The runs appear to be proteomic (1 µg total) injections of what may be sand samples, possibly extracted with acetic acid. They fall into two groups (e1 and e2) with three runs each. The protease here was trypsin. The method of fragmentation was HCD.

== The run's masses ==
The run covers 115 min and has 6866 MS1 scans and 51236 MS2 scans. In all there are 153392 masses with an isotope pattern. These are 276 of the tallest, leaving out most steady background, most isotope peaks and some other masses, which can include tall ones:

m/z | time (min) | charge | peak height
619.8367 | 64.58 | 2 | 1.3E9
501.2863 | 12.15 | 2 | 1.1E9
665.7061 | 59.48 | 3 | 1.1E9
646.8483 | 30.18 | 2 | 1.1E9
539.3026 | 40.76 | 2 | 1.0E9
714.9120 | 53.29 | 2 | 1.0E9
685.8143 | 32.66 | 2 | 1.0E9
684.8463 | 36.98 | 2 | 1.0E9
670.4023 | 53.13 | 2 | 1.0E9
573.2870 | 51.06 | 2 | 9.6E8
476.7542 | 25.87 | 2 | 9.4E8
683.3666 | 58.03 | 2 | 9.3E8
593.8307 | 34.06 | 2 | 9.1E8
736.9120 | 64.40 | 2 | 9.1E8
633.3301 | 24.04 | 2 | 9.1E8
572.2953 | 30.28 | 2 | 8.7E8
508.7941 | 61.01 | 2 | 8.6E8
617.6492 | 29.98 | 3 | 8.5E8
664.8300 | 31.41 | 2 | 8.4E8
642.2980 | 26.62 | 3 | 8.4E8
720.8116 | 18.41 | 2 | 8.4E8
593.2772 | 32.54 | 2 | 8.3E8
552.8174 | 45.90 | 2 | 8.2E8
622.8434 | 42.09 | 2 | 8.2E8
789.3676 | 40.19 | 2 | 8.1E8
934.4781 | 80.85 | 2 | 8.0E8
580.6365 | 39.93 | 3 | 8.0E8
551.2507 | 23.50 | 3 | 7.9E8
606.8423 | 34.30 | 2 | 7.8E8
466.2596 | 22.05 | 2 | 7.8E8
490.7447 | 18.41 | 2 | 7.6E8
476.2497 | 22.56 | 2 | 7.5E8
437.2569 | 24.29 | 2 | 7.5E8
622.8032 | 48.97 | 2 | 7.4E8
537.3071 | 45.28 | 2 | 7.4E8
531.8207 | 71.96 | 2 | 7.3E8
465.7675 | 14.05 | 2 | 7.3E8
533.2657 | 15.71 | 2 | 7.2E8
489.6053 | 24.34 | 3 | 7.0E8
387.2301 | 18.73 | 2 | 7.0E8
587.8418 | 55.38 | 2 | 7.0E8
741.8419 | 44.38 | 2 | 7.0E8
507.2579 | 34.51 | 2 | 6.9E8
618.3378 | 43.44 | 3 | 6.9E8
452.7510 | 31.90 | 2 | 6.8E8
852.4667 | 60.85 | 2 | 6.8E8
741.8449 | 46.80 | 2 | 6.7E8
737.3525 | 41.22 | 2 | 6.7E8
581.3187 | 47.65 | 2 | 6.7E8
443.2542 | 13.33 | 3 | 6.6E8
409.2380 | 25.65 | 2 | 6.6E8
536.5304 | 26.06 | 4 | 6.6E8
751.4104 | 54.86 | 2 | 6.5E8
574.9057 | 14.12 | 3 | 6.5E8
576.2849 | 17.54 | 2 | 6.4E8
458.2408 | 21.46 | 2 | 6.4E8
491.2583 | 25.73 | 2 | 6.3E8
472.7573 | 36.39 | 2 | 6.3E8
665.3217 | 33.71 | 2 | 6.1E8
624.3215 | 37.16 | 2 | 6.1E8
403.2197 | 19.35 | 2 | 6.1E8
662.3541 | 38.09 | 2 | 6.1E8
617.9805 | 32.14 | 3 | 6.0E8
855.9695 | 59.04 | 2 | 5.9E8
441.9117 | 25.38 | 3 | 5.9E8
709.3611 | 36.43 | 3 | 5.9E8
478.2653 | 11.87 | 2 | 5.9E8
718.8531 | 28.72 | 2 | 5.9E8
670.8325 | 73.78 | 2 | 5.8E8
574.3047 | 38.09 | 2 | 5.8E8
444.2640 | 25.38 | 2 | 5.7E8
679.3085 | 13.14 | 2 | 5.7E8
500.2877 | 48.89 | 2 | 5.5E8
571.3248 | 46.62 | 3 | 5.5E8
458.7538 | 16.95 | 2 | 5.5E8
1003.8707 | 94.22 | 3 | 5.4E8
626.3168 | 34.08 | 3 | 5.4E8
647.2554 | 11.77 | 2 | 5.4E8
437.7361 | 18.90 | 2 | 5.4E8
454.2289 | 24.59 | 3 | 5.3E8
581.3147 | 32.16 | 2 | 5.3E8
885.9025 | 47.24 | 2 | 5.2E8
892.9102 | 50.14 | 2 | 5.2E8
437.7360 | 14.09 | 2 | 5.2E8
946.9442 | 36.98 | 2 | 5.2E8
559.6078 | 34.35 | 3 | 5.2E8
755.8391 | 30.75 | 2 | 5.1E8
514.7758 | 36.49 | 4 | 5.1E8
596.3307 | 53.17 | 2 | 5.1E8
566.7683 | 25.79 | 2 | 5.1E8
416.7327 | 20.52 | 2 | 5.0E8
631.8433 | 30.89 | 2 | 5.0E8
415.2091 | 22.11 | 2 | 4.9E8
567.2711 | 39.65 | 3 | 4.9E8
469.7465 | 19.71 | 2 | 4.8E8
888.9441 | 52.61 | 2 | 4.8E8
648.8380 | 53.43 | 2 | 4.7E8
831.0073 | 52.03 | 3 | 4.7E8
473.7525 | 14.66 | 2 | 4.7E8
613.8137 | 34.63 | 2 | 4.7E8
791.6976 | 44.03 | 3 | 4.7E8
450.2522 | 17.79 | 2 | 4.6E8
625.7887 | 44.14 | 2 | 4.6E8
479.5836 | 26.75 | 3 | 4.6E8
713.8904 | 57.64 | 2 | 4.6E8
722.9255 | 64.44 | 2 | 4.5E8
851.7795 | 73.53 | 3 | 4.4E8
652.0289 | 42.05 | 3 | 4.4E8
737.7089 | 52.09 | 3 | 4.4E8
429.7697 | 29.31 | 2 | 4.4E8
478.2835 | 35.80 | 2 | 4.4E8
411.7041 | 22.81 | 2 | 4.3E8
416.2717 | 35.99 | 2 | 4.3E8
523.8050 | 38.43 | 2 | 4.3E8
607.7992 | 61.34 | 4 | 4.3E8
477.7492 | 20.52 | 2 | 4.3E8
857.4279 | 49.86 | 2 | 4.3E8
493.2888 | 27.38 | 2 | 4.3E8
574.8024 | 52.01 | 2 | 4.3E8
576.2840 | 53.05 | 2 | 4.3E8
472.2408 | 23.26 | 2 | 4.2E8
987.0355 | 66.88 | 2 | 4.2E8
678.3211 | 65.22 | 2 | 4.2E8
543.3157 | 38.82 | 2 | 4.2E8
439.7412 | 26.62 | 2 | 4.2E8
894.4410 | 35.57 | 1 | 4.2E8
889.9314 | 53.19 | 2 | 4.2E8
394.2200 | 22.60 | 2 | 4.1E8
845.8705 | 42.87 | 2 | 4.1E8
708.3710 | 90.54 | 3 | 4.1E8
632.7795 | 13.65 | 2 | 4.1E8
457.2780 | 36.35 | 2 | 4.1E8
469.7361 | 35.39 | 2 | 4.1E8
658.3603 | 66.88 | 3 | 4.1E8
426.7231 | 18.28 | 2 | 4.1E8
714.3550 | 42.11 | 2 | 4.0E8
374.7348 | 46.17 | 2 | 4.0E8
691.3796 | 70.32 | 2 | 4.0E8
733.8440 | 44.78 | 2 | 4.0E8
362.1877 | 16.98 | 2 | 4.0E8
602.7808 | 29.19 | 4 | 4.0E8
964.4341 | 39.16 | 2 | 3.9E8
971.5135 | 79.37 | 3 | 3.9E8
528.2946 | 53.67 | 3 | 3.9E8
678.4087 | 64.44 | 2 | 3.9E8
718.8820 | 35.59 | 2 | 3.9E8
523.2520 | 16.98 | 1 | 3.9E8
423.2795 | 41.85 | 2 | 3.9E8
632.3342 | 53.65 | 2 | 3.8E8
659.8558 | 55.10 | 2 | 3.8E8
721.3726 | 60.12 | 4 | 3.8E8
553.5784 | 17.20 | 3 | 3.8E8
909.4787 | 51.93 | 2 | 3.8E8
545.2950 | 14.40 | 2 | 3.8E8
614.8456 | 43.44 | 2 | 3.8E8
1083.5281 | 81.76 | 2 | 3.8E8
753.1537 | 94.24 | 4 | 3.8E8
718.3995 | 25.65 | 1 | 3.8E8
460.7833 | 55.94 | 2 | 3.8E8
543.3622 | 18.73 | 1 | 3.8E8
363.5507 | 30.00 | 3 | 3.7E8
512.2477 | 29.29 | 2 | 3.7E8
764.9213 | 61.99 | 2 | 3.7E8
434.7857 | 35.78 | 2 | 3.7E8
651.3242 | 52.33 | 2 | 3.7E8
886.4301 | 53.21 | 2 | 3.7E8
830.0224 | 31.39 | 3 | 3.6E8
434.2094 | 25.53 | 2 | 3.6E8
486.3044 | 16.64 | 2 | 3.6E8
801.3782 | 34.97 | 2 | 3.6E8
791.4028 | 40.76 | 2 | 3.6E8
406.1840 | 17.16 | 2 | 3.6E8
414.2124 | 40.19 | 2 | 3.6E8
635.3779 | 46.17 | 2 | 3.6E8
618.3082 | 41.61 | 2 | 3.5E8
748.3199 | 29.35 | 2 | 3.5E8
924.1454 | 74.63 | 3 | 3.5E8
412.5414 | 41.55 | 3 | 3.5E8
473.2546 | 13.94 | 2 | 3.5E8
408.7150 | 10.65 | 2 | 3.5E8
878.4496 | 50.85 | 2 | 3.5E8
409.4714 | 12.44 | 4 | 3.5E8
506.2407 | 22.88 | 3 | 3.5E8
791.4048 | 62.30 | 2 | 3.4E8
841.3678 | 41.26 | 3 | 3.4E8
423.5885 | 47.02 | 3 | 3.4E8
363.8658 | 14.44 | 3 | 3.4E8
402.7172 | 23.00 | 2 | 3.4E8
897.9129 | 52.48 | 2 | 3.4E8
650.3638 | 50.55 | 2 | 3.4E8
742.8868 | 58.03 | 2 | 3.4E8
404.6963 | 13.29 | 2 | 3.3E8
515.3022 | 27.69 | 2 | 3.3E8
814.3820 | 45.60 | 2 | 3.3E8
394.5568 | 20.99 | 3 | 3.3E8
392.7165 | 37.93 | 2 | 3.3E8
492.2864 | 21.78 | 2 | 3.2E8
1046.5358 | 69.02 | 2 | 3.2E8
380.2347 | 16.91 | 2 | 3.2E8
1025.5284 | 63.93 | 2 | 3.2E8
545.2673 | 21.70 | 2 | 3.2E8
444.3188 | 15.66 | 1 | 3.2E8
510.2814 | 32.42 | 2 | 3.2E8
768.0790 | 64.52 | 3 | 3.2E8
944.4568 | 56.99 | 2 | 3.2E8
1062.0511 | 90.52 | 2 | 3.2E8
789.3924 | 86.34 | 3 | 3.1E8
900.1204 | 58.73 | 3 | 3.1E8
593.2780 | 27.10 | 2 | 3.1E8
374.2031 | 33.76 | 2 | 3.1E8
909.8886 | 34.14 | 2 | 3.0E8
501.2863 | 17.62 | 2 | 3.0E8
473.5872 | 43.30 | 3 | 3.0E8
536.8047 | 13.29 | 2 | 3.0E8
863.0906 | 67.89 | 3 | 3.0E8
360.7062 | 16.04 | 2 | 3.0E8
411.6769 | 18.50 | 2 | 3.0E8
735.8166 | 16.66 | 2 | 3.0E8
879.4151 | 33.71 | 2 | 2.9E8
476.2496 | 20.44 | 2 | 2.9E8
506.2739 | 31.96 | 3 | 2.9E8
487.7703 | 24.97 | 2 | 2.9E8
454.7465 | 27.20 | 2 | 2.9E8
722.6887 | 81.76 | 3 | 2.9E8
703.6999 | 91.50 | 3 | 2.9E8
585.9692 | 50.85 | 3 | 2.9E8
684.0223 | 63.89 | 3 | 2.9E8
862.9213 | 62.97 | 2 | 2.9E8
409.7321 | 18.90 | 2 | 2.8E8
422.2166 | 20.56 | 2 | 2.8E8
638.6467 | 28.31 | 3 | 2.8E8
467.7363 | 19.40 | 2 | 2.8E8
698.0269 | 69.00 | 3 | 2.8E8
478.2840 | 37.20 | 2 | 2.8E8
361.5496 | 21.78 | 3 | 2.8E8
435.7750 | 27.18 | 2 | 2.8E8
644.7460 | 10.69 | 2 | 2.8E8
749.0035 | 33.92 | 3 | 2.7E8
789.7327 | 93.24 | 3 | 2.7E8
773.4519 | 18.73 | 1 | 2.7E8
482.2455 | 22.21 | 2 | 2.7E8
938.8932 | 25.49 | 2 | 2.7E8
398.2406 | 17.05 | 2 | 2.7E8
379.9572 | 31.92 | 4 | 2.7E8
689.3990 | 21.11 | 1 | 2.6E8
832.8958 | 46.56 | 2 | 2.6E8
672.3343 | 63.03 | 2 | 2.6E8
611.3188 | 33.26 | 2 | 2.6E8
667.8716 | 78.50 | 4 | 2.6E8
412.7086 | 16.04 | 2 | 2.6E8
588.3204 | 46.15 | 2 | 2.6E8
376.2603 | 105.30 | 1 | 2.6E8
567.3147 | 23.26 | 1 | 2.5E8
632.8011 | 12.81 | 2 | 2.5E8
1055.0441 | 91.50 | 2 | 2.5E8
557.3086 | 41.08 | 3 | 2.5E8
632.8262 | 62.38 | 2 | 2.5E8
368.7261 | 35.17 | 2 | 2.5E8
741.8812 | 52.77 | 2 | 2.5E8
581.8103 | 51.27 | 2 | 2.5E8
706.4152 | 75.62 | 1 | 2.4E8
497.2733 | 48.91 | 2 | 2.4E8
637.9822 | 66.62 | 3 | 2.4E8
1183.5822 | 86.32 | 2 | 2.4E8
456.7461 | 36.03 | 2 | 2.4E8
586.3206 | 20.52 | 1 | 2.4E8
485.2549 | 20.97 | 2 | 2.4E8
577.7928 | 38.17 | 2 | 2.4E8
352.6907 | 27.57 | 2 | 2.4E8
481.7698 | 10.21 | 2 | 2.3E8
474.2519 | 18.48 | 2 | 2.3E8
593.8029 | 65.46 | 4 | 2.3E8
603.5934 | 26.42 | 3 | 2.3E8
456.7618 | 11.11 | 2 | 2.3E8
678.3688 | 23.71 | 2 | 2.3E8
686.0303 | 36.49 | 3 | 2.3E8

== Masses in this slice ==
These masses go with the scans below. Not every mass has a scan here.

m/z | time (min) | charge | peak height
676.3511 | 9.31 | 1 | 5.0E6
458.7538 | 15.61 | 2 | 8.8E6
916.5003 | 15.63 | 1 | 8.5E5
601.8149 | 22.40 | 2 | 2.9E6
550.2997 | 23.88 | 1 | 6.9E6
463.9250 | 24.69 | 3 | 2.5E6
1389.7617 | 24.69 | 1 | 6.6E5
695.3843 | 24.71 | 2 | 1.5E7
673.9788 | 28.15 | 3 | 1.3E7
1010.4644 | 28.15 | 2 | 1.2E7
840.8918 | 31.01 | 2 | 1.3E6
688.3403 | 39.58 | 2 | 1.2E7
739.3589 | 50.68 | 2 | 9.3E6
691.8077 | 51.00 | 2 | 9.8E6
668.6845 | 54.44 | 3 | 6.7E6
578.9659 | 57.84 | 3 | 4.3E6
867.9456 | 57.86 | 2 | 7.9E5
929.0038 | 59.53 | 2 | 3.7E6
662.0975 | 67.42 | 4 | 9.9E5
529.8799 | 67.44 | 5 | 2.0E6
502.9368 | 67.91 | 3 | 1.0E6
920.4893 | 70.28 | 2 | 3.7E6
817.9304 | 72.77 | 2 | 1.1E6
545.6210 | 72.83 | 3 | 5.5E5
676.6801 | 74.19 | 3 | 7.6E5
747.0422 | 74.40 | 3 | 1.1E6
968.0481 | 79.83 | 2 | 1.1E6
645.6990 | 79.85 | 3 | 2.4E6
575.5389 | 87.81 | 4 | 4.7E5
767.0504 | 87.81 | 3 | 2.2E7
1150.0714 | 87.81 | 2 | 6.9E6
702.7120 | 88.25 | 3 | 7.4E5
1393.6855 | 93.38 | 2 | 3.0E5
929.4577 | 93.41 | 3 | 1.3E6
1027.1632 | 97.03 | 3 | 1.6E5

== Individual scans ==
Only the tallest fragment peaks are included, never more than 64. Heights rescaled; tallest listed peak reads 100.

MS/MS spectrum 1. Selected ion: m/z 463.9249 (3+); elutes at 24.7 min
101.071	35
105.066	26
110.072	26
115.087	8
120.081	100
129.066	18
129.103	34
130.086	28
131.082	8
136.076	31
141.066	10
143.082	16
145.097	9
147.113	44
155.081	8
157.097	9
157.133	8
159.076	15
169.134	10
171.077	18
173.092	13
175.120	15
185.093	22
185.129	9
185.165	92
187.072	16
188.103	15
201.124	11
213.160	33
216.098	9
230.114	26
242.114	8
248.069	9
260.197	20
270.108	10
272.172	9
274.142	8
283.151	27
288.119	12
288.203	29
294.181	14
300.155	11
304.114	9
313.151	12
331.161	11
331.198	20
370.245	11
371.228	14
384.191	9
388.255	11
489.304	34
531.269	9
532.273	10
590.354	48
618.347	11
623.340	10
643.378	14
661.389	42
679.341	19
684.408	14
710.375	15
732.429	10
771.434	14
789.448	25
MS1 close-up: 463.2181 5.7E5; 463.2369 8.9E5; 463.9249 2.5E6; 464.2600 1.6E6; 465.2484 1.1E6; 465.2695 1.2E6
Identified fragments:
  147.113 y1 +K
  260.197 y2 +L
  388.255 y3 +Q
  489.304 y4 +T
  590.354 y5 +T
  661.389 y6 +A
  331.198 y6++
  732.429 y7 +A
  789.448 y8 +G
  213.160 b2 +VI
  129.103 y1-H2O
  130.086 y1-NH3
  370.245 y3-H2O
  371.228 y3-NH3
  643.378 y6-H2O
  771.434 y8-H2O
  185.165 a2
  230.114 int(TGA)
  270.108 int(ADT-H2O)
  274.142 int(ATT)
  288.119 int(ADT)
  300.155 int(IAD)
  313.151 int(TTQ-H2O)
  331.161 int(TTQ)
  101.071 imm(Q)
Possible identities:
- VIADTTGAATTQLK - 99%

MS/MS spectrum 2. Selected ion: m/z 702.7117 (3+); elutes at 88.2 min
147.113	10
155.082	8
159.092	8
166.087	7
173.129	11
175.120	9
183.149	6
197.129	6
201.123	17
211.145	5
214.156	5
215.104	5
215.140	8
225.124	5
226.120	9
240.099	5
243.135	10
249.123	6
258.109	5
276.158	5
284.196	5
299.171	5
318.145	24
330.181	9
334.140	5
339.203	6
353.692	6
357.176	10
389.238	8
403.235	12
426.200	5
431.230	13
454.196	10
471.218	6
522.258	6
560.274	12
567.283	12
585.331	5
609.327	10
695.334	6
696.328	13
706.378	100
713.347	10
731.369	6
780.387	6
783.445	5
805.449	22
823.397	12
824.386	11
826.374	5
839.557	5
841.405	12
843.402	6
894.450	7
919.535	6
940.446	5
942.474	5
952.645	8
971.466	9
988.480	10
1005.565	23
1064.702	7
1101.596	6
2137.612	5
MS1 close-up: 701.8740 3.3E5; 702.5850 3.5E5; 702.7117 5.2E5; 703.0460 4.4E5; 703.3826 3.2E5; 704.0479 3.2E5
Identified fragments:
  147.113 y1 +K
  276.158 y2 +E
  389.238 y3 +I
  609.327 y5 +GY
  706.378 y6 +P
  353.692 y6++
  805.449 y7 +V
  1005.565 y9 +SL
  357.176 b3 +QLD
  471.218 b4 +N
  713.347 b6 +LE
  841.405 b7 +Q
  988.480 b8 +F
  225.124 b2-NH3
  454.196 b4-NH3
  567.283 b5-NH3
  695.334 b6-H2O
  696.328 b6-NH3
  823.397 b7-H2O
  824.386 b7-NH3
  214.156 a2
  155.082 int(PG)
  173.129 int(IS-CO)
  197.129 int(VP)
  201.123 int(IS)
  215.140 int(LE-CO)
  240.099 int(EQ-H2O)
  243.135 int(LE)
  258.109 int(EQ)
  318.145 int(PGY)
  431.230 int(PGYI)
  560.274 int(PGYIE)
Possible identities:
- QLDNLEQFISLVPGYIEK - 99%

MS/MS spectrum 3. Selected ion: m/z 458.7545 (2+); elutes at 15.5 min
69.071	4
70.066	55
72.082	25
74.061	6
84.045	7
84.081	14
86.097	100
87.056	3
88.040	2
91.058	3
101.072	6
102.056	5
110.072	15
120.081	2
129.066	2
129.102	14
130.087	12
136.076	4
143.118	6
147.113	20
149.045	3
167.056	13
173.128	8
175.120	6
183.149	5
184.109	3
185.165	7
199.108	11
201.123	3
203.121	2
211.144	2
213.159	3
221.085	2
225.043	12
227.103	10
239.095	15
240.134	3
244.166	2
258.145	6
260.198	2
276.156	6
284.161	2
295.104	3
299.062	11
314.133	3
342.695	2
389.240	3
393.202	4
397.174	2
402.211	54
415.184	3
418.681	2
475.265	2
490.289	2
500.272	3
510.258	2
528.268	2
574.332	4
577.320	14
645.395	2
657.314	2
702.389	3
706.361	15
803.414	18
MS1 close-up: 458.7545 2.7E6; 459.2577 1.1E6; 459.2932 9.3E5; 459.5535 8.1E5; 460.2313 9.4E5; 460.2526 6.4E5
Identified fragments:
  147.113 y1 +K
  276.156 y2 +E
  389.240 y3 +L
  490.289 y4 +T
  577.320 y5 +S
  706.361 y6 +E
  803.414 y7 +P
  402.211 y7++
  211.144 b2 +IP
  528.268 b5 +EST
  129.102 y1-H2O
  130.087 y1-NH3
  258.145 y2-H2O
  393.202 y7-H2O++
  510.258 b5-H2O
  183.149 a2
  500.272 a5
  199.108 int(PE-CO)
  227.103 int(PE)
  314.133 int(PES)
  415.184 int(PEST)
  657.314 int(PESTLE)
  70.066 imm(P)
  74.061 imm(T)
  84.045 imm(E-H2O)
  84.081 imm(K-NH3)
  86.097 imm(L/I)
  102.056 imm(E)
Possible identities:
- IPESTLEK - 99%

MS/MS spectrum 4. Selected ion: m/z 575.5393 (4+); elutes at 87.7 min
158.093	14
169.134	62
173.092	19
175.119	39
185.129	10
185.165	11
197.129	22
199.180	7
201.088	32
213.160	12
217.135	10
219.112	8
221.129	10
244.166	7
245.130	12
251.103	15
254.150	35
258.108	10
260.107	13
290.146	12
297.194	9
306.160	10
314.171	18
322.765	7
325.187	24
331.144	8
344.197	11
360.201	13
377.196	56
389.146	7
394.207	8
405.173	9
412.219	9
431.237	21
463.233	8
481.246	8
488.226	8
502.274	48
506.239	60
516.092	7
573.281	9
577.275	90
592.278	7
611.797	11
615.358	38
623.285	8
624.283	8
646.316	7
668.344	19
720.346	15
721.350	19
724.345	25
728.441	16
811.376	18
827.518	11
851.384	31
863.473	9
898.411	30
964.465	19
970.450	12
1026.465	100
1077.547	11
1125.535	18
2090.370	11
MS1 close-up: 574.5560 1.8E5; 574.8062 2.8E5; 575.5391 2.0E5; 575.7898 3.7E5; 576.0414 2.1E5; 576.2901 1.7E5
Identified fragments:
  175.119 y1 +R
  306.160 y2 +M
  377.196 y3 +A
  506.239 y4 +E
  577.275 y5 +A
  724.345 y6 +F
  811.376 y7 +S
  898.411 y8 +S
  1026.465 y10 +GA
  1125.535 y11 +V
  611.797 y12++ +P
  668.344 y13++ +L
  185.129 b2 +LA
  720.346 b6
  851.384 b7 +M
  964.465 b8 +I
  1077.547 b9 +L
  158.093 y1-NH3
  488.226 y4-H2O
  169.134 int(PV-CO)
  173.092 int(AE-CO)
  197.129 int(PV)
  201.088 int(AE)
  219.112 int(FA)
  245.130 int(MI)
  254.150 int(PVG)
  258.108 int(QE)
  260.107 int(MQ)
  325.187 int(PVGA)
  331.144 int(AMQ)
  389.146 int(MQE)
  412.219 int(PVGAS)
Possible identities:
- LAMQEFMILPVGASSFAEAMR - 99%

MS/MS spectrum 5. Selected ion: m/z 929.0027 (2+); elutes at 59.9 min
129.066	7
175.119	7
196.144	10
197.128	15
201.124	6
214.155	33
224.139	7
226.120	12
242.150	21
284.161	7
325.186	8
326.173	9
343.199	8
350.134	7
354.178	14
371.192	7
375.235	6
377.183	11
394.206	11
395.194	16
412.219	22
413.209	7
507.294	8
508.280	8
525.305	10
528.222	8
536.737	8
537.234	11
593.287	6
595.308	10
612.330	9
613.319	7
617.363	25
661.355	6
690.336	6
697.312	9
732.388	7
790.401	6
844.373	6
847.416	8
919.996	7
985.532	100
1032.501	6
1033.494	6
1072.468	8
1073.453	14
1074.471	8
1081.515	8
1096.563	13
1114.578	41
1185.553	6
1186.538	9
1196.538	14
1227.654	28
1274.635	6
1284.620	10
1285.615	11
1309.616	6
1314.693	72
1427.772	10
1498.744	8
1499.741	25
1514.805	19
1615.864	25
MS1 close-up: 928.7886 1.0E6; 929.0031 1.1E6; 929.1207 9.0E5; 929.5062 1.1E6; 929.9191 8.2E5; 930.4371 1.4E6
Identified fragments:
  175.119 y1 +R
  375.235 y3 +VT
  617.363 y5 +IE
  732.388 y6 +D
  985.532 y9 +PGV
  1114.578 y10 +E
  1227.654 y11 +I
  1314.693 y12 +S
  1427.772 y13 +I
  1514.805 y14 +S
  1615.864 y15 +T
  242.150 b2 +QI
  343.199 b3 +T
  1096.563 y10-H2O
  224.139 b2-H2O
  325.186 b3-H2O
  326.173 b3-NH3
  412.219 b4-H2O
  525.305 b5-H2O
  612.330 b6-H2O
  613.319 b6-NH3
  214.155 a2
  919.996 prec-H2O++
  201.124 int(SI)
Possible identities:
- QITSISIEPGVDIEVTR - 99%

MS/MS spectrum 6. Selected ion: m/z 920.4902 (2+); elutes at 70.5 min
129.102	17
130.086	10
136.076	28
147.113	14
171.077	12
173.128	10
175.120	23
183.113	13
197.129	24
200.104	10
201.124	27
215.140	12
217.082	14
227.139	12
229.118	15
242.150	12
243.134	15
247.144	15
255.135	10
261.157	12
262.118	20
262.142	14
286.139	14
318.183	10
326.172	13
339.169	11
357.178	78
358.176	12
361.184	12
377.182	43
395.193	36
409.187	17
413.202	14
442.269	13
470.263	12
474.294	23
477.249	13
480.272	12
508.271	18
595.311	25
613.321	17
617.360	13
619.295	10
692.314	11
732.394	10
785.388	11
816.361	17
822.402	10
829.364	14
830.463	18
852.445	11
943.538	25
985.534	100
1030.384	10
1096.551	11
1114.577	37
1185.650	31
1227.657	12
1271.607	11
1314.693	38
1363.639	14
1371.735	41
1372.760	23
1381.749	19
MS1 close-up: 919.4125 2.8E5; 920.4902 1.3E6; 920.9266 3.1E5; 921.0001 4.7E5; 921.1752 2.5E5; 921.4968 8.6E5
Against scan 5, this peptide measures about 17.03 Da lighter. Shared peaks include scan 5's y1, y5, y6, y9, y10, y11 and y12. Moved by the same mass: that scan's b3 to 326.172.
Identified fragments:
  175.120 y1 +R
  617.360 y5
  732.394 y6 +D
  985.534 y9 +PGV
  1114.577 y10 +E
  1227.657 y11 +I
  1314.693 y12 +S
  326.172 b3 +[-17.0265]-QIT
  413.202 b4 +S
  613.321 b6 +IS
  395.193 b4-H2O
  595.311 b6-H2O
  197.129 a2
Possible identities:
- [-17.0265]-QITSISIEPGVDIEVTR - 99%

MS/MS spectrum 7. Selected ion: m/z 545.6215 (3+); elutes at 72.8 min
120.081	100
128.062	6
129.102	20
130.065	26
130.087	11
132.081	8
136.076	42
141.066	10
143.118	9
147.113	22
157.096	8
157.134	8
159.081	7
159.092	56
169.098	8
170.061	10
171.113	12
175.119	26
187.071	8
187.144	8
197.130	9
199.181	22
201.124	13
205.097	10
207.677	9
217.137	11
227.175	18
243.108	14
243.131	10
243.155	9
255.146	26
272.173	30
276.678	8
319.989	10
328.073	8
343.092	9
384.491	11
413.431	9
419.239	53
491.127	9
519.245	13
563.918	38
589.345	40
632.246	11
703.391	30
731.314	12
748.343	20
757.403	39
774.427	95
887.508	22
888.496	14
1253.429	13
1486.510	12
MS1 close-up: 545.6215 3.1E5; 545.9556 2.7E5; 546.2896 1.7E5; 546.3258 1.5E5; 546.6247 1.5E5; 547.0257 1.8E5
Identified fragments:
  175.119 y1 +R
  272.173 y2 +P
  419.239 y3 +F
  589.345 y5 +GI
  703.391 y6 +N
  774.427 y7 +A
  887.508 y8 +I
  157.096 b2 +VG
  748.343 b7
  255.146 y2-NH3
  757.403 y7-NH3
  731.314 b7-NH3
  129.102 a2
  143.118 int(GI-CO)
  171.113 int(GI)
  205.097 int(GF)
  243.108 int(ANG)
  120.081 imm(F)
  159.092 imm(W)
Possible identities:
- VGFGSNWIANGIFPR - 99%

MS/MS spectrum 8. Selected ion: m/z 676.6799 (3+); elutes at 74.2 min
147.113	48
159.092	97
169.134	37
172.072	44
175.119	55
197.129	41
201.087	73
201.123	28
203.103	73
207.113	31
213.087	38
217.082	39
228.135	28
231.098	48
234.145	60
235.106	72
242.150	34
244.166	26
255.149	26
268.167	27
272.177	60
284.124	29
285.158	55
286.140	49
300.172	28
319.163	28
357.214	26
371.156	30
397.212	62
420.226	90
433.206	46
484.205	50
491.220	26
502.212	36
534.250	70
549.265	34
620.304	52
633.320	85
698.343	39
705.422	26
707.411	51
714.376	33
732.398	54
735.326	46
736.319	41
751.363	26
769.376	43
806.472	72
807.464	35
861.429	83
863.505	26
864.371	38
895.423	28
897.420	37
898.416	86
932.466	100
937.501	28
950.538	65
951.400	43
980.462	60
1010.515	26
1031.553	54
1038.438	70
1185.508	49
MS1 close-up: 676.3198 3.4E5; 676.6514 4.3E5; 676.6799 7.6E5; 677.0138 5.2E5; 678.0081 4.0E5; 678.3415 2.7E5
Identified fragments:
  147.113 y1 +K
  319.163 y3 +GD
  433.206 y4 +N
  534.250 y5 +T
  633.320 y6 +V
  732.398 y7 +V
  861.429 y8 +E
  932.466 y9 +A
  1031.553 y10 +V
  231.098 b2 +TE
  502.212 b5 +EAA
  698.343 b7 +PV
  769.376 b8 +A
  898.416 b9 +E
  714.376 y7-H2O
  213.087 b2-H2O
  484.205 b5-H2O
  751.363 b8-H2O
  203.103 a2
  268.167 int(APV)
Possible identities:
- TEEAAPVAEVVAEVVTNGDK - 99%

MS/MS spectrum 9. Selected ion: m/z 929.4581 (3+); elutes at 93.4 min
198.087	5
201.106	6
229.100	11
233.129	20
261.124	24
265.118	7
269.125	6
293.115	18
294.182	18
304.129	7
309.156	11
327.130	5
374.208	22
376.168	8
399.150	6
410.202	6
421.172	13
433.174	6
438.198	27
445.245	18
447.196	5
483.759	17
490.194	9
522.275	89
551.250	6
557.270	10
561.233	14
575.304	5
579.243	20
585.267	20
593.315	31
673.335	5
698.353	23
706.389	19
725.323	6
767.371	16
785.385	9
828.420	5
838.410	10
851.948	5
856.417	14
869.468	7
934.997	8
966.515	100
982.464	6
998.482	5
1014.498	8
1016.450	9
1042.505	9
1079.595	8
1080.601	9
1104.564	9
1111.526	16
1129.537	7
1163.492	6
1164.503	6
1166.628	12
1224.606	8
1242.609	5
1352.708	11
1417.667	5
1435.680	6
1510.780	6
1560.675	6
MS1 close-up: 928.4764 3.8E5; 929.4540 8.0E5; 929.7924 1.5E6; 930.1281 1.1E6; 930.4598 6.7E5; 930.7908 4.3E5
Identified fragments:
  294.182 y2 +FK
  522.275 y4 +PM
  593.315 y5 +A
  706.389 y6 +I
  869.468 y7 +Y
  966.515 y8 +P
  483.759 y8++
  1079.595 y9 +I
  1166.628 y10 +S
  1352.708 y11 +W
  1510.780 y13 +SA
  1104.564 y19++
  293.115 b2 +YE
  421.172 b3 +Q
  579.243 b5 +SA
  1163.492 b10
  575.304 y10-NH3++
  490.194 b4-H2O
  561.233 b5-H2O
  265.118 a2
  551.250 a5
  201.106 int(PM-CO)
  229.100 int(PM)
  233.129 int(PY-CO)
  261.124 int(PY)
  309.156 int(PPN)
  374.208 int(IPY)
  376.168 int(PMF)
  438.198 int(PPNE)
  445.245 int(PYIA)
  585.267 int(PPNEF)
  673.335 int(PYIAPM)
  698.353 int(PPNEFL)
  1080.601 y9 M+1
  1164.503 b10 M+1
Possible identities:
- YEQSAPPNEFLSAWSIPYIAPMFK - 99%

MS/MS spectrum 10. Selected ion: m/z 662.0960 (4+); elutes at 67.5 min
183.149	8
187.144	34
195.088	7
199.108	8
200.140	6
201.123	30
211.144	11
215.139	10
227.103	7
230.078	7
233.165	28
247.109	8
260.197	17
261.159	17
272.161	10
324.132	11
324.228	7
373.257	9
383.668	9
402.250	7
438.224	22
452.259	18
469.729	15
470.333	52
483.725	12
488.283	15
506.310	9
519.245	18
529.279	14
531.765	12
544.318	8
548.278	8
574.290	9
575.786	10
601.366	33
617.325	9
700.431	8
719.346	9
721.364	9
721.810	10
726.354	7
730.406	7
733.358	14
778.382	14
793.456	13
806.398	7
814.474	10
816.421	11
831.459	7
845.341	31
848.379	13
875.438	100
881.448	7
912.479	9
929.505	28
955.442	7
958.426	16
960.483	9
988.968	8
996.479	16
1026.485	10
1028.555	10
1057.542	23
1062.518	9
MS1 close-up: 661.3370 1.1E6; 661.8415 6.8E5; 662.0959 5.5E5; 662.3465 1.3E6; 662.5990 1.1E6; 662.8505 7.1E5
Identified fragments:
  260.197 y2 +LK
  187.144 y3++ +L
  470.333 y4 +P
  793.456 y7 +HAD
  201.123 b2 +TV
  272.161 b3 +A
  483.725 b9++
  519.245 b10++ +A
  575.786 b11++ +I
  806.398 b15++
  452.259 y8-H2O++
  831.459 y15-H2O++
  324.132 int(HAD)
  324.228 int(PLL)
Possible identities:
- TVAYHEAGHAIAGWFLQHADPLLK - 90%

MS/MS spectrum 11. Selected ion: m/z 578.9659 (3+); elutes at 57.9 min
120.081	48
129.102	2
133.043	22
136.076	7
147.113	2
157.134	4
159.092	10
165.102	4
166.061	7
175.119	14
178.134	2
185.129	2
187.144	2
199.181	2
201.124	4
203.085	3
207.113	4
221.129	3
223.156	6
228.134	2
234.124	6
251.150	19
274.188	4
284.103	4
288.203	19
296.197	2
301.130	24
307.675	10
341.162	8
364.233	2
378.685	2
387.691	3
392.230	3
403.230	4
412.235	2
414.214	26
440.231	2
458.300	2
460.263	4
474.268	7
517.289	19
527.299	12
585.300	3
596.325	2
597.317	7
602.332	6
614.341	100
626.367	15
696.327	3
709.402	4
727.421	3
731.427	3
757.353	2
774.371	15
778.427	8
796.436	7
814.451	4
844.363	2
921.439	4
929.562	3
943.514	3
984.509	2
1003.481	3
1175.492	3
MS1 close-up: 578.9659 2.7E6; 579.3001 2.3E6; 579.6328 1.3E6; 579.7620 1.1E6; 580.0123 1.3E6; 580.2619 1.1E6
Identified fragments:
  175.119 y1 +R
  274.188 y2 +V
  460.263 y3 +W
  517.289 y4 +G
  614.341 y5 +P
  307.675 y5++
  774.371 y6 +C[+57.0215]
  387.691 y6++
  921.439 y7 +F
  301.130 b2 +YH
  414.214 b3 +I
  527.299 b4 +L
  626.367 b5 +V
  727.421 b6 +T
  814.451 b7 +S
  597.317 y5-NH3
  757.353 y6-NH3
  709.402 b6-H2O
  796.436 b7-H2O
  943.514 b8-H2O
  201.124 int(VT)
  223.156 int(HI-CO)
  251.150 int(HI)
  341.162 int(PGW)
  364.233 int(HIL)
  440.231 int(PGWV)
  120.081 imm(F)
  133.043 imm(C(cam))
  136.076 imm(Y)
  159.092 imm(W)
Possible identities:
- YHILVTSFC[+57.0215]PGWVR - 99%

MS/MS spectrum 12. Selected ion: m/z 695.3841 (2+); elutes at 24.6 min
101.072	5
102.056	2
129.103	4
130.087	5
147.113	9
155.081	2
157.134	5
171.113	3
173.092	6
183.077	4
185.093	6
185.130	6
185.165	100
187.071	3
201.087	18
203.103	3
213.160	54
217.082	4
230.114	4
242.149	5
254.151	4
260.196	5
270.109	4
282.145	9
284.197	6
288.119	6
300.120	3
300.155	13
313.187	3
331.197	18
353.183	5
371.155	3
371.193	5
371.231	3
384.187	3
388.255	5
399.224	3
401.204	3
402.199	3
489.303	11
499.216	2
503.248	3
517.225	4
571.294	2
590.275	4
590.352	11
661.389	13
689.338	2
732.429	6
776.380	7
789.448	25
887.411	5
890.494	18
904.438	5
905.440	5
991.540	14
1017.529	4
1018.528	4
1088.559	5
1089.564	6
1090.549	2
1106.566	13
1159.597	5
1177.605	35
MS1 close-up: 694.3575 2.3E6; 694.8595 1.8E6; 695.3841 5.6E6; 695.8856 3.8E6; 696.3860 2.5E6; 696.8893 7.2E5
The same neutral mass as scan 1, in a different charge state and at about the same time. Shared peaks include that scan's y1, y2, y3, y4, y5, y6, y7 and y8.
Identified fragments:
  147.113 y1 +K
  260.196 y2 +L
  388.255 y3 +Q
  489.303 y4 +T
  590.352 y5 +T
  661.389 y6 +A
  732.429 y7 +A
  789.448 y8 +G
  890.494 y9 +T
  991.540 y10 +T
  1106.566 y11 +D
  1177.605 y12 +A
  213.160 b2 +VI
  284.197 b3 +A
  399.224 b4 +D
  129.103 y1-H2O
  130.087 y1-NH3
  371.231 y3-NH3
  1088.559 y11-H2O
  1159.597 y12-H2O
  185.165 a2
  155.081 int(AT-H2O)
  157.134 int(IA-CO)
  173.092 int(AT)
  185.093 int(TT-H2O)
  185.130 int(IA)
  187.071 int(AD)
  203.103 int(TT)
  217.082 int(DT)
  230.114 int(TQ)
  242.149 int(QL)
  270.109 int(ADT-H2O)
  288.119 int(ADT)
  401.204 int(IADT)
  402.199 int(ATTQ)
  101.072 imm(Q)
  1089.564 y11-H2O M+1
Possible identities:
- VIADTTGAATTQLK - 99%
Likely interfering peptide: EAVAIQSVSGDPSK, 2+, precursor 694.36. Ions: b2 201.087, b3 300.155, y3 331.197, b4 371.193, y5 503.248, y6 590.275, y8 776.380, y9 904.438

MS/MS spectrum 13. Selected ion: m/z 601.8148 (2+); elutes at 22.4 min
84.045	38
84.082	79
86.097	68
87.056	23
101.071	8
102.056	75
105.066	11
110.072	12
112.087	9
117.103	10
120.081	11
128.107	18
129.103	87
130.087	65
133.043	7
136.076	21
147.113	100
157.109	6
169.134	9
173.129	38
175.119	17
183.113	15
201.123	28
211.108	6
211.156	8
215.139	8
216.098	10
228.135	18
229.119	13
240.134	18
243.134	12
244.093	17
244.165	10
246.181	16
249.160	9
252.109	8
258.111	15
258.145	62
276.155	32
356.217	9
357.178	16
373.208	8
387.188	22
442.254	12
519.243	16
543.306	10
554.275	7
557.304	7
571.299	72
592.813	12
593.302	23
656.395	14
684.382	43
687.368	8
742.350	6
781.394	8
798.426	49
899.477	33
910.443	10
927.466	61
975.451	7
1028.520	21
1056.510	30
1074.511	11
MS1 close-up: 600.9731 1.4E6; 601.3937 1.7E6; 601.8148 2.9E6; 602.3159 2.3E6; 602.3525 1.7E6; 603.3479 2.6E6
Identified fragments:
  147.113 y1 +K
  276.155 y2 +E
  519.243 y4 +NE
  442.254 b3 +RVW
  571.299 b4 +E
  684.382 b5 +I
  798.426 b6 +N
  927.466 b7 +E
  1056.510 b8 +E
  129.103 y1-H2O
  130.087 y1-NH3
  258.145 y2-H2O
  387.188 y3-H2O
  554.275 b4-NH3
  781.394 b6-NH3
  910.443 b7-NH3
  543.306 a4
  899.477 a7
  1028.520 a8
  592.813 prec-H2O++
  593.302 prec-NH3++
  215.139 int(EI-CO)
  216.098 int(NE-CO)
  228.135 int(IN)
  243.134 int(EI)
  244.093 int(NE)
  357.178 int(EIN)
  84.045 imm(E-H2O)
  84.082 imm(K-NH3)
  86.097 imm(L/I)
  87.056 imm(N)
  102.056 imm(E)
  112.087 imm(R-NH3)
Possible identities:
- RVWEINEEK - 99%

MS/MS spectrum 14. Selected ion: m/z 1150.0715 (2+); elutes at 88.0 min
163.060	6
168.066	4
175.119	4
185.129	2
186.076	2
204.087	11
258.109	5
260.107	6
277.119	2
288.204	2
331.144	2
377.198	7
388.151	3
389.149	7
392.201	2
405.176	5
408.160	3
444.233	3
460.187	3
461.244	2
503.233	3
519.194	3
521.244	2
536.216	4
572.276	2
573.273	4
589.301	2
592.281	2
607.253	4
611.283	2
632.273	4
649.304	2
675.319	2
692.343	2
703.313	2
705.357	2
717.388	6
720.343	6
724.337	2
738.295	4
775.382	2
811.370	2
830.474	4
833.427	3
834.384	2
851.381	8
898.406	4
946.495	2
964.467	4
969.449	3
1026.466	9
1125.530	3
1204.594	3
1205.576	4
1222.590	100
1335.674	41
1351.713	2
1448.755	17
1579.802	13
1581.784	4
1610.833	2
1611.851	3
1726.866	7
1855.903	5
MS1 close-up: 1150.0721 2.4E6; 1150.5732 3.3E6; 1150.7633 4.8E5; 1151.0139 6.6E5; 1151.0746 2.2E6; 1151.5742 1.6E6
The same neutral mass as scan 4, at another charge and at about the same time. Recurring here: that scan's b8, y1, y3, y6, y7, y8, y10 and y11.
Identified fragments:
  175.119 y1 +R
  377.198 y3 +AM
  724.337 y6 +FAE
  811.370 y7 +S
  898.406 y8 +S
  969.449 y9 +A
  1026.466 y10 +G
  1125.530 y11 +V
  1222.590 y12 +P
  1335.674 y13 +L
  1448.755 y14 +I
  1579.802 y15 +M
  1726.866 y16 +F
  1855.903 y17 +E
  185.129 b2 +LA
  444.233 b4 +MQ
  573.273 b5 +E
  720.343 b6 +F
  851.381 b7 +M
  964.467 b8 +I
  1204.594 y12-H2O
  1205.576 y12-NH3
  703.313 b6-NH3
  692.343 a6
  258.109 int(QE)
  260.107 int(MQ)
  277.119 int(EF)
  331.144 int(AMQ)
  389.149 int(MQE)
  392.201 int(FMI)
  405.176 int(QEF)
  408.160 int(EFM)
  460.187 int(AMQE)
  521.244 int(EFMI)
  536.216 int(MQEF)
Possible identities:
- LAMQEFMILPVGASSFAEAMR - 99%

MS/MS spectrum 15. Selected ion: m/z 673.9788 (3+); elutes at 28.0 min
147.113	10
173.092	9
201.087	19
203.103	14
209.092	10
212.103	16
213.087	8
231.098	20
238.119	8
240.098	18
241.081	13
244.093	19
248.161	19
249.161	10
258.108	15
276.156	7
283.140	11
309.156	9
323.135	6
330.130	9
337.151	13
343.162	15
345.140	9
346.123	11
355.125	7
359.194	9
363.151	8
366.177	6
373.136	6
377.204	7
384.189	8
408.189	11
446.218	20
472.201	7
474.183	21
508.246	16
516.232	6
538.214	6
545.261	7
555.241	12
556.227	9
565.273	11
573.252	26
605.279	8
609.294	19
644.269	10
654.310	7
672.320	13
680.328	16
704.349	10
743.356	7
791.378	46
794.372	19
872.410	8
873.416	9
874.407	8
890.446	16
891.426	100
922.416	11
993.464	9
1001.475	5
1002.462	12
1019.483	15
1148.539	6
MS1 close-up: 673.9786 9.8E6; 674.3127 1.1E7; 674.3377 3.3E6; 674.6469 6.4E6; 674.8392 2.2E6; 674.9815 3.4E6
Identified fragments:
  147.113 y1 +K
  248.161 y2 +T
  377.204 y3 +E
  508.246 y4 +M
  609.294 y5 +T
  680.328 y6 +A
  794.372 y7 +N
  891.426 y8 +P
  446.218 y8++
  1019.483 y9 +Q
  231.098 b2 +TE
  346.123 b3 +D
  474.183 b4 +Q
  573.252 b5 +V
  672.320 b6 +V
  743.356 b7 +A
  872.410 b8 +E
  359.194 y3-H2O
  873.416 y8-H2O
  874.407 y8-NH3
  1001.475 y9-H2O
  1002.462 y9-NH3
  213.087 b2-H2O
  555.241 b5-H2O
  556.227 b5-NH3
  654.310 b6-H2O
  203.103 a2
  545.261 a5
  173.092 int(AT)
  201.087 int(AE)
  212.103 int(PN)
  240.098 int(EQ-H2O)
  244.093 int(DQ)
  258.108 int(EQ)
  283.140 int(PNA)
  330.130 int(AEE)
  343.162 int(DQV)
  355.125 int(EDQ-H2O)
  373.136 int(EDQ)
  384.189 int(PNAT)
  472.201 int(EDQV)
  644.269 int(PNATME)
Possible identities:
- TEDQVVAEEQPNATMETK - 99%

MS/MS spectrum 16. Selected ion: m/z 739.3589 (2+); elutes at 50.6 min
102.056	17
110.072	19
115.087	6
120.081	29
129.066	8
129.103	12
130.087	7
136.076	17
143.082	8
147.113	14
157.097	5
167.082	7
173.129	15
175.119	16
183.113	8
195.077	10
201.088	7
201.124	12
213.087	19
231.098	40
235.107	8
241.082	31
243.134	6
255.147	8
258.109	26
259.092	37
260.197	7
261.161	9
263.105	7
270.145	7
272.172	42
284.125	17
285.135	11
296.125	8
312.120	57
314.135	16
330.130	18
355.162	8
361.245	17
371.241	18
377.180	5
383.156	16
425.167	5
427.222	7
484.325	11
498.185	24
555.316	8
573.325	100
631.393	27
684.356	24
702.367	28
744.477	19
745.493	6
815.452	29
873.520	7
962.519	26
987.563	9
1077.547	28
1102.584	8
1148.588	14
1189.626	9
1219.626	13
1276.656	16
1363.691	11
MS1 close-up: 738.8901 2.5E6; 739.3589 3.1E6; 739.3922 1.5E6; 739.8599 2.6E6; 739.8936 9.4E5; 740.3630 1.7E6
Identified fragments:
  147.113 y1 +K
  260.197 y2 +L
  361.245 y3 +T
  573.325 y5 +PD
  702.367 y6 +E
  815.452 y7 +L
  962.519 y8 +F
  1077.547 y9 +D
  1148.588 y10 +A
  1219.626 y11 +A
  259.092 b2 +EE
  330.130 b3 +A
  129.103 y1-H2O
  130.087 y1-NH3
  555.316 y5-H2O
  684.356 y6-H2O
  241.082 b2-H2O
  312.120 b3-H2O
  383.156 b4-H2O
  498.185 b5-H2O
  102.056 a1
  231.098 a2
  115.087 int(AA-CO)
  143.082 int(AA)
  201.088 int(EA)
  213.087 int(PD)
  235.107 int(DF-CO)
  243.134 int(LE)
  258.109 int(AAD)
  261.161 int(FL)
  263.105 int(DF)
  296.125 int(PDT-H2O)
  314.135 int(PDT)
  427.222 int(PDTL)
  120.081 imm(F)
Possible identities:
- EEAADFLEPDTLK - 99%
Likely interfering peptide: ISSSDNEIFLVPR, 2+, precursor 738.89. Ions: y1 175.119, b2 201.124, y2 272.172, y3 371.241, y4 484.325, y5 631.393, y6 744.477, y7 873.520, y8 987.563, y9 1102.584, y10 1189.626, y11 1276.656, y12 1363.691

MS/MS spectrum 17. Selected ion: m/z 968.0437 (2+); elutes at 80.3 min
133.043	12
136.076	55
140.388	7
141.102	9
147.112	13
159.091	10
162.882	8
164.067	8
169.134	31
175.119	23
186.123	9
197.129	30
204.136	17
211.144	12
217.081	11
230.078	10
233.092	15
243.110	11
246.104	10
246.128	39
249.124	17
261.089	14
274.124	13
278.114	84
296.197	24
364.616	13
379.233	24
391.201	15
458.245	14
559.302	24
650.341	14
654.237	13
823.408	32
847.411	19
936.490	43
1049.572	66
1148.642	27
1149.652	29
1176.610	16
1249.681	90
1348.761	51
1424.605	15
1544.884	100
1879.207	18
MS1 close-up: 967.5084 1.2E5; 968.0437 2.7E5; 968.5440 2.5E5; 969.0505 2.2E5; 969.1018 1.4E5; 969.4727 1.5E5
Identified fragments:
  175.119 y1 +R
  823.408 y7
  936.490 y8 +I
  1049.572 y9 +I
  1148.642 y10 +V
  1348.761 y12 +VT
  1544.884 y14 +PV
  278.114 b2 +YN
  391.201 b3 +L
  261.089 b2-NH3
  169.134 int(PV-CO)
  197.129 int(PV)
  211.144 int(LP)
  296.197 int(PVV)
  136.076 imm(Y)
  1149.652 y10 M+1
Possible identities:
- YNLPVVTVIINNSGIYR - 99%
Likely interfering peptide: MVINAMNSGANVFMADFEDSNSPTWR, 3+, precursor 968.77. Ions: b4 458.245, y4 559.302, y7 847.411, y12 1424.605

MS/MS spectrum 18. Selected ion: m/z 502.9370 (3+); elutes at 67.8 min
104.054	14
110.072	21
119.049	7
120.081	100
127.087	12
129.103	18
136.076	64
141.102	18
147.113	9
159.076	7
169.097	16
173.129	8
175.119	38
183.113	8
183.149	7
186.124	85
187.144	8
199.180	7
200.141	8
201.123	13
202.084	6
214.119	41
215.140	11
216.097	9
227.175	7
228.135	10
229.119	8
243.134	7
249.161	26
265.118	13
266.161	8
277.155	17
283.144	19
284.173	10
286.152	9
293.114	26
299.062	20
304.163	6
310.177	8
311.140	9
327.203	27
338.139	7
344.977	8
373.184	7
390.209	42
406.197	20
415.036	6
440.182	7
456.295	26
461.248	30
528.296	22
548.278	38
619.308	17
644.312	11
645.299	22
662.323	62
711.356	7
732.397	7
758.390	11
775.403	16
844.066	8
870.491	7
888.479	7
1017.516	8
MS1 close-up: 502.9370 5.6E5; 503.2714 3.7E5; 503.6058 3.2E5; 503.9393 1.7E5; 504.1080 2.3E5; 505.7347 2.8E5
Identified fragments:
  175.119 y1 +R
  390.209 y3 +SQ
  461.248 y4 +A
  548.278 y5 +S
  662.323 y6 +N
  775.403 y7 +L
  888.479 y8 +L
  214.119 b2 +NV
  327.203 b3 +I
  619.308 b5 +YE
  732.397 b6 +L
  286.152 y2-NH3
  373.184 y3-NH3
  644.312 y6-H2O
  645.299 y6-NH3
  758.390 y7-NH3
  870.491 y8-H2O
  310.177 b3-NH3
  186.124 a2
  159.076 int(SA)
  199.180 int(LL-CO)
  200.141 int(LN-CO)
  202.084 int(NS)
  215.140 int(EL-CO)
  216.097 int(SQ)
  227.175 int(LL)
  228.135 int(LN)
  243.134 int(EL)
  249.161 int(IY-CO)
  265.118 int(YE-CO)
  277.155 int(IY)
  293.114 int(YE)
  406.197 int(IYE)
  136.076 imm(Y)
Possible identities:
- NVIYELLNSASQR - 99%

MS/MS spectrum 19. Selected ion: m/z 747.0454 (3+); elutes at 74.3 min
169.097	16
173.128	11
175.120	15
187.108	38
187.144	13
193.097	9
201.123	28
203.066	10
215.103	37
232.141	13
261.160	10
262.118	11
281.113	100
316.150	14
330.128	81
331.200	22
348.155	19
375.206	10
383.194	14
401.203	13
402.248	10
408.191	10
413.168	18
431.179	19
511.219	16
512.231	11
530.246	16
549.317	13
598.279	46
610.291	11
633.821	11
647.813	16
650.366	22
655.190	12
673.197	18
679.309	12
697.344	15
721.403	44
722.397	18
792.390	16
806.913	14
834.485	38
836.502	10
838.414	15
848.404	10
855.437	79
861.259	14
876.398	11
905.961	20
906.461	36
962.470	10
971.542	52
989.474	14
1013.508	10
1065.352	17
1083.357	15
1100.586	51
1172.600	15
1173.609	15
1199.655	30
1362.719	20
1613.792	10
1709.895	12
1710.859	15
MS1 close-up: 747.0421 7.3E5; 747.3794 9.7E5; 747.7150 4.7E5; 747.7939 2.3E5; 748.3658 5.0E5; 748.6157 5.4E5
Identified fragments:
  175.120 y1 +R
  232.141 y2 +G
  402.248 y4 +AV
  549.317 y5 +F
  650.366 y6 +T
  721.403 y7 +A
  834.485 y8 +L
  971.542 y9 +H
  1100.586 y10 +E
  1199.655 y11 +V
  1362.719 y12 +Y
  806.913 y14++ +SY
  855.437 y15++ +P
  905.961 y16++ +T
  215.103 b2 +VD
  330.128 b3 +D
  530.246 b5 +VT
  512.231 b5-H2O
  187.108 a2
  173.128 int(VT-CO)
  201.123 int(VT)
  316.150 int(DVT)
  348.155 int(PSY)
  375.206 int(FAVG)
  431.179 int(DDVT)
  511.219 int(PSYY)
  610.291 int(PSYYV)
  906.461 y16++ M+1
Possible identities:
- VDDVTPSYYVEHLATFAVGR - 90%

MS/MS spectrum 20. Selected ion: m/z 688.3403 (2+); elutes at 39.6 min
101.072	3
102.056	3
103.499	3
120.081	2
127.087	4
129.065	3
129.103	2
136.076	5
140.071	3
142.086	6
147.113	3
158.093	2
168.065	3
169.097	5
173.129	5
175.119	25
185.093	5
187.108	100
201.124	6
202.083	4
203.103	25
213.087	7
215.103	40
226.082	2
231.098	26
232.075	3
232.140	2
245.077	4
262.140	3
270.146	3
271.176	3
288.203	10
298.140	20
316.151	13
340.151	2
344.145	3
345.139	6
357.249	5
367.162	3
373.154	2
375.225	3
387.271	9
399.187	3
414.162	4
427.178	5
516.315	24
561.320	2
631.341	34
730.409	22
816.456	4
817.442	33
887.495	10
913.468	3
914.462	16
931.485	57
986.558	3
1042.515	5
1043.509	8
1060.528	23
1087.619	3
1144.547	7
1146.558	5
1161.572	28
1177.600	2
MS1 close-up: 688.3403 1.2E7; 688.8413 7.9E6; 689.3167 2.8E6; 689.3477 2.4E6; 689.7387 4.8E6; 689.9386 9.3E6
Identified fragments:
  175.119 y1 +R
  288.203 y2 +I
  387.271 y3 +V
  516.315 y4 +E
  631.341 y5 +D
  730.409 y6 +V
  817.442 y7 +S
  931.485 y8 +N
  1060.528 y9 +E
  1161.572 y10 +T
  215.103 b2 +DV
  316.151 b3 +T
  158.093 y1-NH3
  271.176 y2-NH3
  913.468 y8-H2O
  914.462 y8-NH3
  1042.515 y9-H2O
  1043.509 y9-NH3
  1144.547 y10-NH3
  298.140 b3-H2O
  427.178 b4-H2O
  187.108 a2
  173.129 int(VT-CO)
  201.124 int(VT)
  202.083 int(NS)
  203.103 int(TE-CO)
  213.087 int(TE-H2O)
  231.098 int(TE)
  245.077 int(DE)
  344.145 int(VDE)
  345.139 int(TEN)
  102.056 imm(E)
Possible identities:
- DVTENSVDEVIR - 99%

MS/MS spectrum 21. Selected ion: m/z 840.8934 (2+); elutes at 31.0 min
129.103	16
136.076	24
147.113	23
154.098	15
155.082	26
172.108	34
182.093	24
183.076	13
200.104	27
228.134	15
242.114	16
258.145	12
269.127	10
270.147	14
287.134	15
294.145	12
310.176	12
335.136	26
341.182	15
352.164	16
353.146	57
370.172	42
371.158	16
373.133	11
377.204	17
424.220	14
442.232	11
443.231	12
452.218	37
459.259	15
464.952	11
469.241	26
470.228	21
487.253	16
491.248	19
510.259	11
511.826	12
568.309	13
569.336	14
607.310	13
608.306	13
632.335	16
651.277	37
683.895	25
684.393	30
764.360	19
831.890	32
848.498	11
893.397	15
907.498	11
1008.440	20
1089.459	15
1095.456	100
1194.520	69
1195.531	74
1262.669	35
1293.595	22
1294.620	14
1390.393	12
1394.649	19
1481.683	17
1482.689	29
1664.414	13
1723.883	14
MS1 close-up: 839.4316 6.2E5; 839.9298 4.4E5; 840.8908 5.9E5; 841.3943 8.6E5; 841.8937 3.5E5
Identified fragments:
  147.113 y1 +K
  377.204 y3 +TE
  491.248 y4 +N
  651.277 y5 +C[+57.0215]
  764.360 y6 +L
  893.397 y7 +E
  1008.440 y8 +D
  1095.456 y9 +S
  1194.520 y10 +V
  1293.595 y11 +V
  1394.649 y12 +T
  1481.683 y13 +S
  200.104 b2 +QA
  287.134 b3 +S
  487.253 b5 +TV
  129.103 y1-H2O
  258.145 y2-H2O
  182.093 b2-H2O
  183.076 b2-NH3
  269.127 b3-H2O
  370.172 b4-H2O
  371.158 b4-NH3
  469.241 b5-H2O
  470.228 b5-NH3
  568.309 b6-H2O
  172.108 a2
  459.259 a5
  831.890 prec-H2O++
  1195.531 y10 M+1
  1482.689 y13 M+1
Possible identities:
- QASTVVSDELC[+57.0215]NTEK - 99%

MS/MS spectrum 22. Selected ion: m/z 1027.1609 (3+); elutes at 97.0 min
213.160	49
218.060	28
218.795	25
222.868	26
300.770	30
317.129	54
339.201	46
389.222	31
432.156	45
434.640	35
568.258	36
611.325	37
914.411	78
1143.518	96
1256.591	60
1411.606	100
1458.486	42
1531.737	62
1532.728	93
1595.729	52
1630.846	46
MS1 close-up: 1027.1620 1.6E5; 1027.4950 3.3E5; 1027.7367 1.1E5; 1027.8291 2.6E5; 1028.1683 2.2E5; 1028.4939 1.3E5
Identified fragments:
  611.325 y5
  914.411 y8 +GMD
  1143.518 y10 +TQ
  1256.591 y11 +L
  1531.737 y13 +FQ
  213.160 b2 +LV
  317.129 int(VC[+57.0215]G)
  432.156 int(C[+57.0215]GVD)
  1532.728 y13 M+1
Possible identities:
- LVC[+57.0215]GVDETSLMLMVFQLTQGMDAQHQK - 60%

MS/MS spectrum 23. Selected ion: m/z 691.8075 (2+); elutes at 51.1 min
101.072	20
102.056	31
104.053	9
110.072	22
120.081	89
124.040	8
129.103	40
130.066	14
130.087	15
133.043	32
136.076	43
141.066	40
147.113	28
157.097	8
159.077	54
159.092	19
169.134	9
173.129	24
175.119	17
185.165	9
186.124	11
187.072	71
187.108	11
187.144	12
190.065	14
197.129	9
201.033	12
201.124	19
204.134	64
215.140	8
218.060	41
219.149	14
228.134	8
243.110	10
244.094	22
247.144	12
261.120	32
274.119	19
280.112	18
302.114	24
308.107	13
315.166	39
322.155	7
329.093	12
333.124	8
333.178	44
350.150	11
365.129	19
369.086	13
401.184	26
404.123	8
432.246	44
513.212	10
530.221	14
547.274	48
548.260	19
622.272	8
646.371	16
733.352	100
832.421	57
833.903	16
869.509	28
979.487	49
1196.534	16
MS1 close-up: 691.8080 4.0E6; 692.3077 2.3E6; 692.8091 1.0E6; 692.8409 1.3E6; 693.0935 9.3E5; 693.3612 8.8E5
Identified fragments:
  147.113 y1 +K
  204.134 y2 +G
  333.178 y3 +E
  432.246 y4 +V
  547.274 y5 +D
  733.352 y6 +W
  832.421 y7 +V
  979.487 y8 +F
  1196.534 y10 +GC[+57.0215]
  187.072 b2 +GE
  244.094 b3 +G
  404.123 b4 +C[+57.0215]
  129.103 y1-H2O
  130.087 y1-NH3
  186.124 y2-H2O
  187.108 y2-NH3
  315.166 y3-H2O
  159.077 a2
  190.065 int(GC[+57.0215]-CO)
  218.060 int(GC[+57.0215])
  219.149 int(FV-CO)
  247.144 int(FV)
  274.119 int(WD-CO)
  280.112 int(C[+57.0215]F-CO)
  302.114 int(WD)
  308.107 int(C[+57.0215]F)
  365.129 int(GC[+57.0215]F)
  401.184 int(VWD)
  102.056 imm(E)
  120.081 imm(F)
  133.043 imm(C(cam))
  159.092 imm(W)
Possible identities:
- GEGC[+57.0215]FVWDVEGK - 99%

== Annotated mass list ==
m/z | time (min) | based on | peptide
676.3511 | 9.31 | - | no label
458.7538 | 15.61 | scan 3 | IPESTLEK
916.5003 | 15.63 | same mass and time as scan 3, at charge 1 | IPESTLEK
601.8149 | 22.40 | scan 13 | RVWEINEEK
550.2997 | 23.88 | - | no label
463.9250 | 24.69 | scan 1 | VIADTTGAATTQLK
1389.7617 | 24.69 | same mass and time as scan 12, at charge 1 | VIADTTGAATTQLK
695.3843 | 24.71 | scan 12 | VIADTTGAATTQLK
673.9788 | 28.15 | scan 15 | TEDQVVAEEQPNATMETK
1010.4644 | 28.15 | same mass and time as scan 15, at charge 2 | TEDQVVAEEQPNATMETK
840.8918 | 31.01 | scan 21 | QASTVVSDELC[+57.0215]NTEK
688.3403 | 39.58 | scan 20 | DVTENSVDEVIR
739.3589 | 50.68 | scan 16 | EEAADFLEPDTLK
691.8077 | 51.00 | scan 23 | GEGC[+57.0215]FVWDVEGK
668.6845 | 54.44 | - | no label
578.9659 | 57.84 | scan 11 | YHILVTSFC[+57.0215]PGWVR
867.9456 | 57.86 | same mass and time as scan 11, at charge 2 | YHILVTSFC[+57.0215]PGWVR
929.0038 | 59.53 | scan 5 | QITSISIEPGVDIEVTR
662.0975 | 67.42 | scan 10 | TVAYHEAGHAIAGWFLQHADPLLK
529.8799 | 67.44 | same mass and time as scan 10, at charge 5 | TVAYHEAGHAIAGWFLQHADPLLK
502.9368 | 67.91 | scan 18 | NVIYELLNSASQR
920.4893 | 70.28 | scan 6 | [-17.0265]-QITSISIEPGVDIEVTR
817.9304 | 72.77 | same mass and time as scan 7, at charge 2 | VGFGSNWIANGIFPR
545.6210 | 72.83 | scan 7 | VGFGSNWIANGIFPR
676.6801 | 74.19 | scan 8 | TEEAAPVAEVVAEVVTNGDK
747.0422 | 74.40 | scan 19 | VDDVTPSYYVEHLATFAVGR
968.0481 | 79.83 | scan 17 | YNLPVVTVIINNSGIYR
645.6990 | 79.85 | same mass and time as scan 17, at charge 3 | YNLPVVTVIINNSGIYR
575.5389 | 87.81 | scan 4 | LAMQEFMILPVGASSFAEAMR
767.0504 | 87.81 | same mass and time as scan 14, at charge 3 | LAMQEFMILPVGASSFAEAMR
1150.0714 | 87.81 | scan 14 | LAMQEFMILPVGASSFAEAMR
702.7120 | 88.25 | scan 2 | QLDNLEQFISLVPGYIEK
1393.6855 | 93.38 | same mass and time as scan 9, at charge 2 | YEQSAPPNEFLSAWSIPYIAPMFK
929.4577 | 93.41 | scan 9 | YEQSAPPNEFLSAWSIPYIAPMFK
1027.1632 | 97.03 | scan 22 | LVC[+57.0215]GVDETSLMLMVFQLTQGMDAQHQK (uncertain)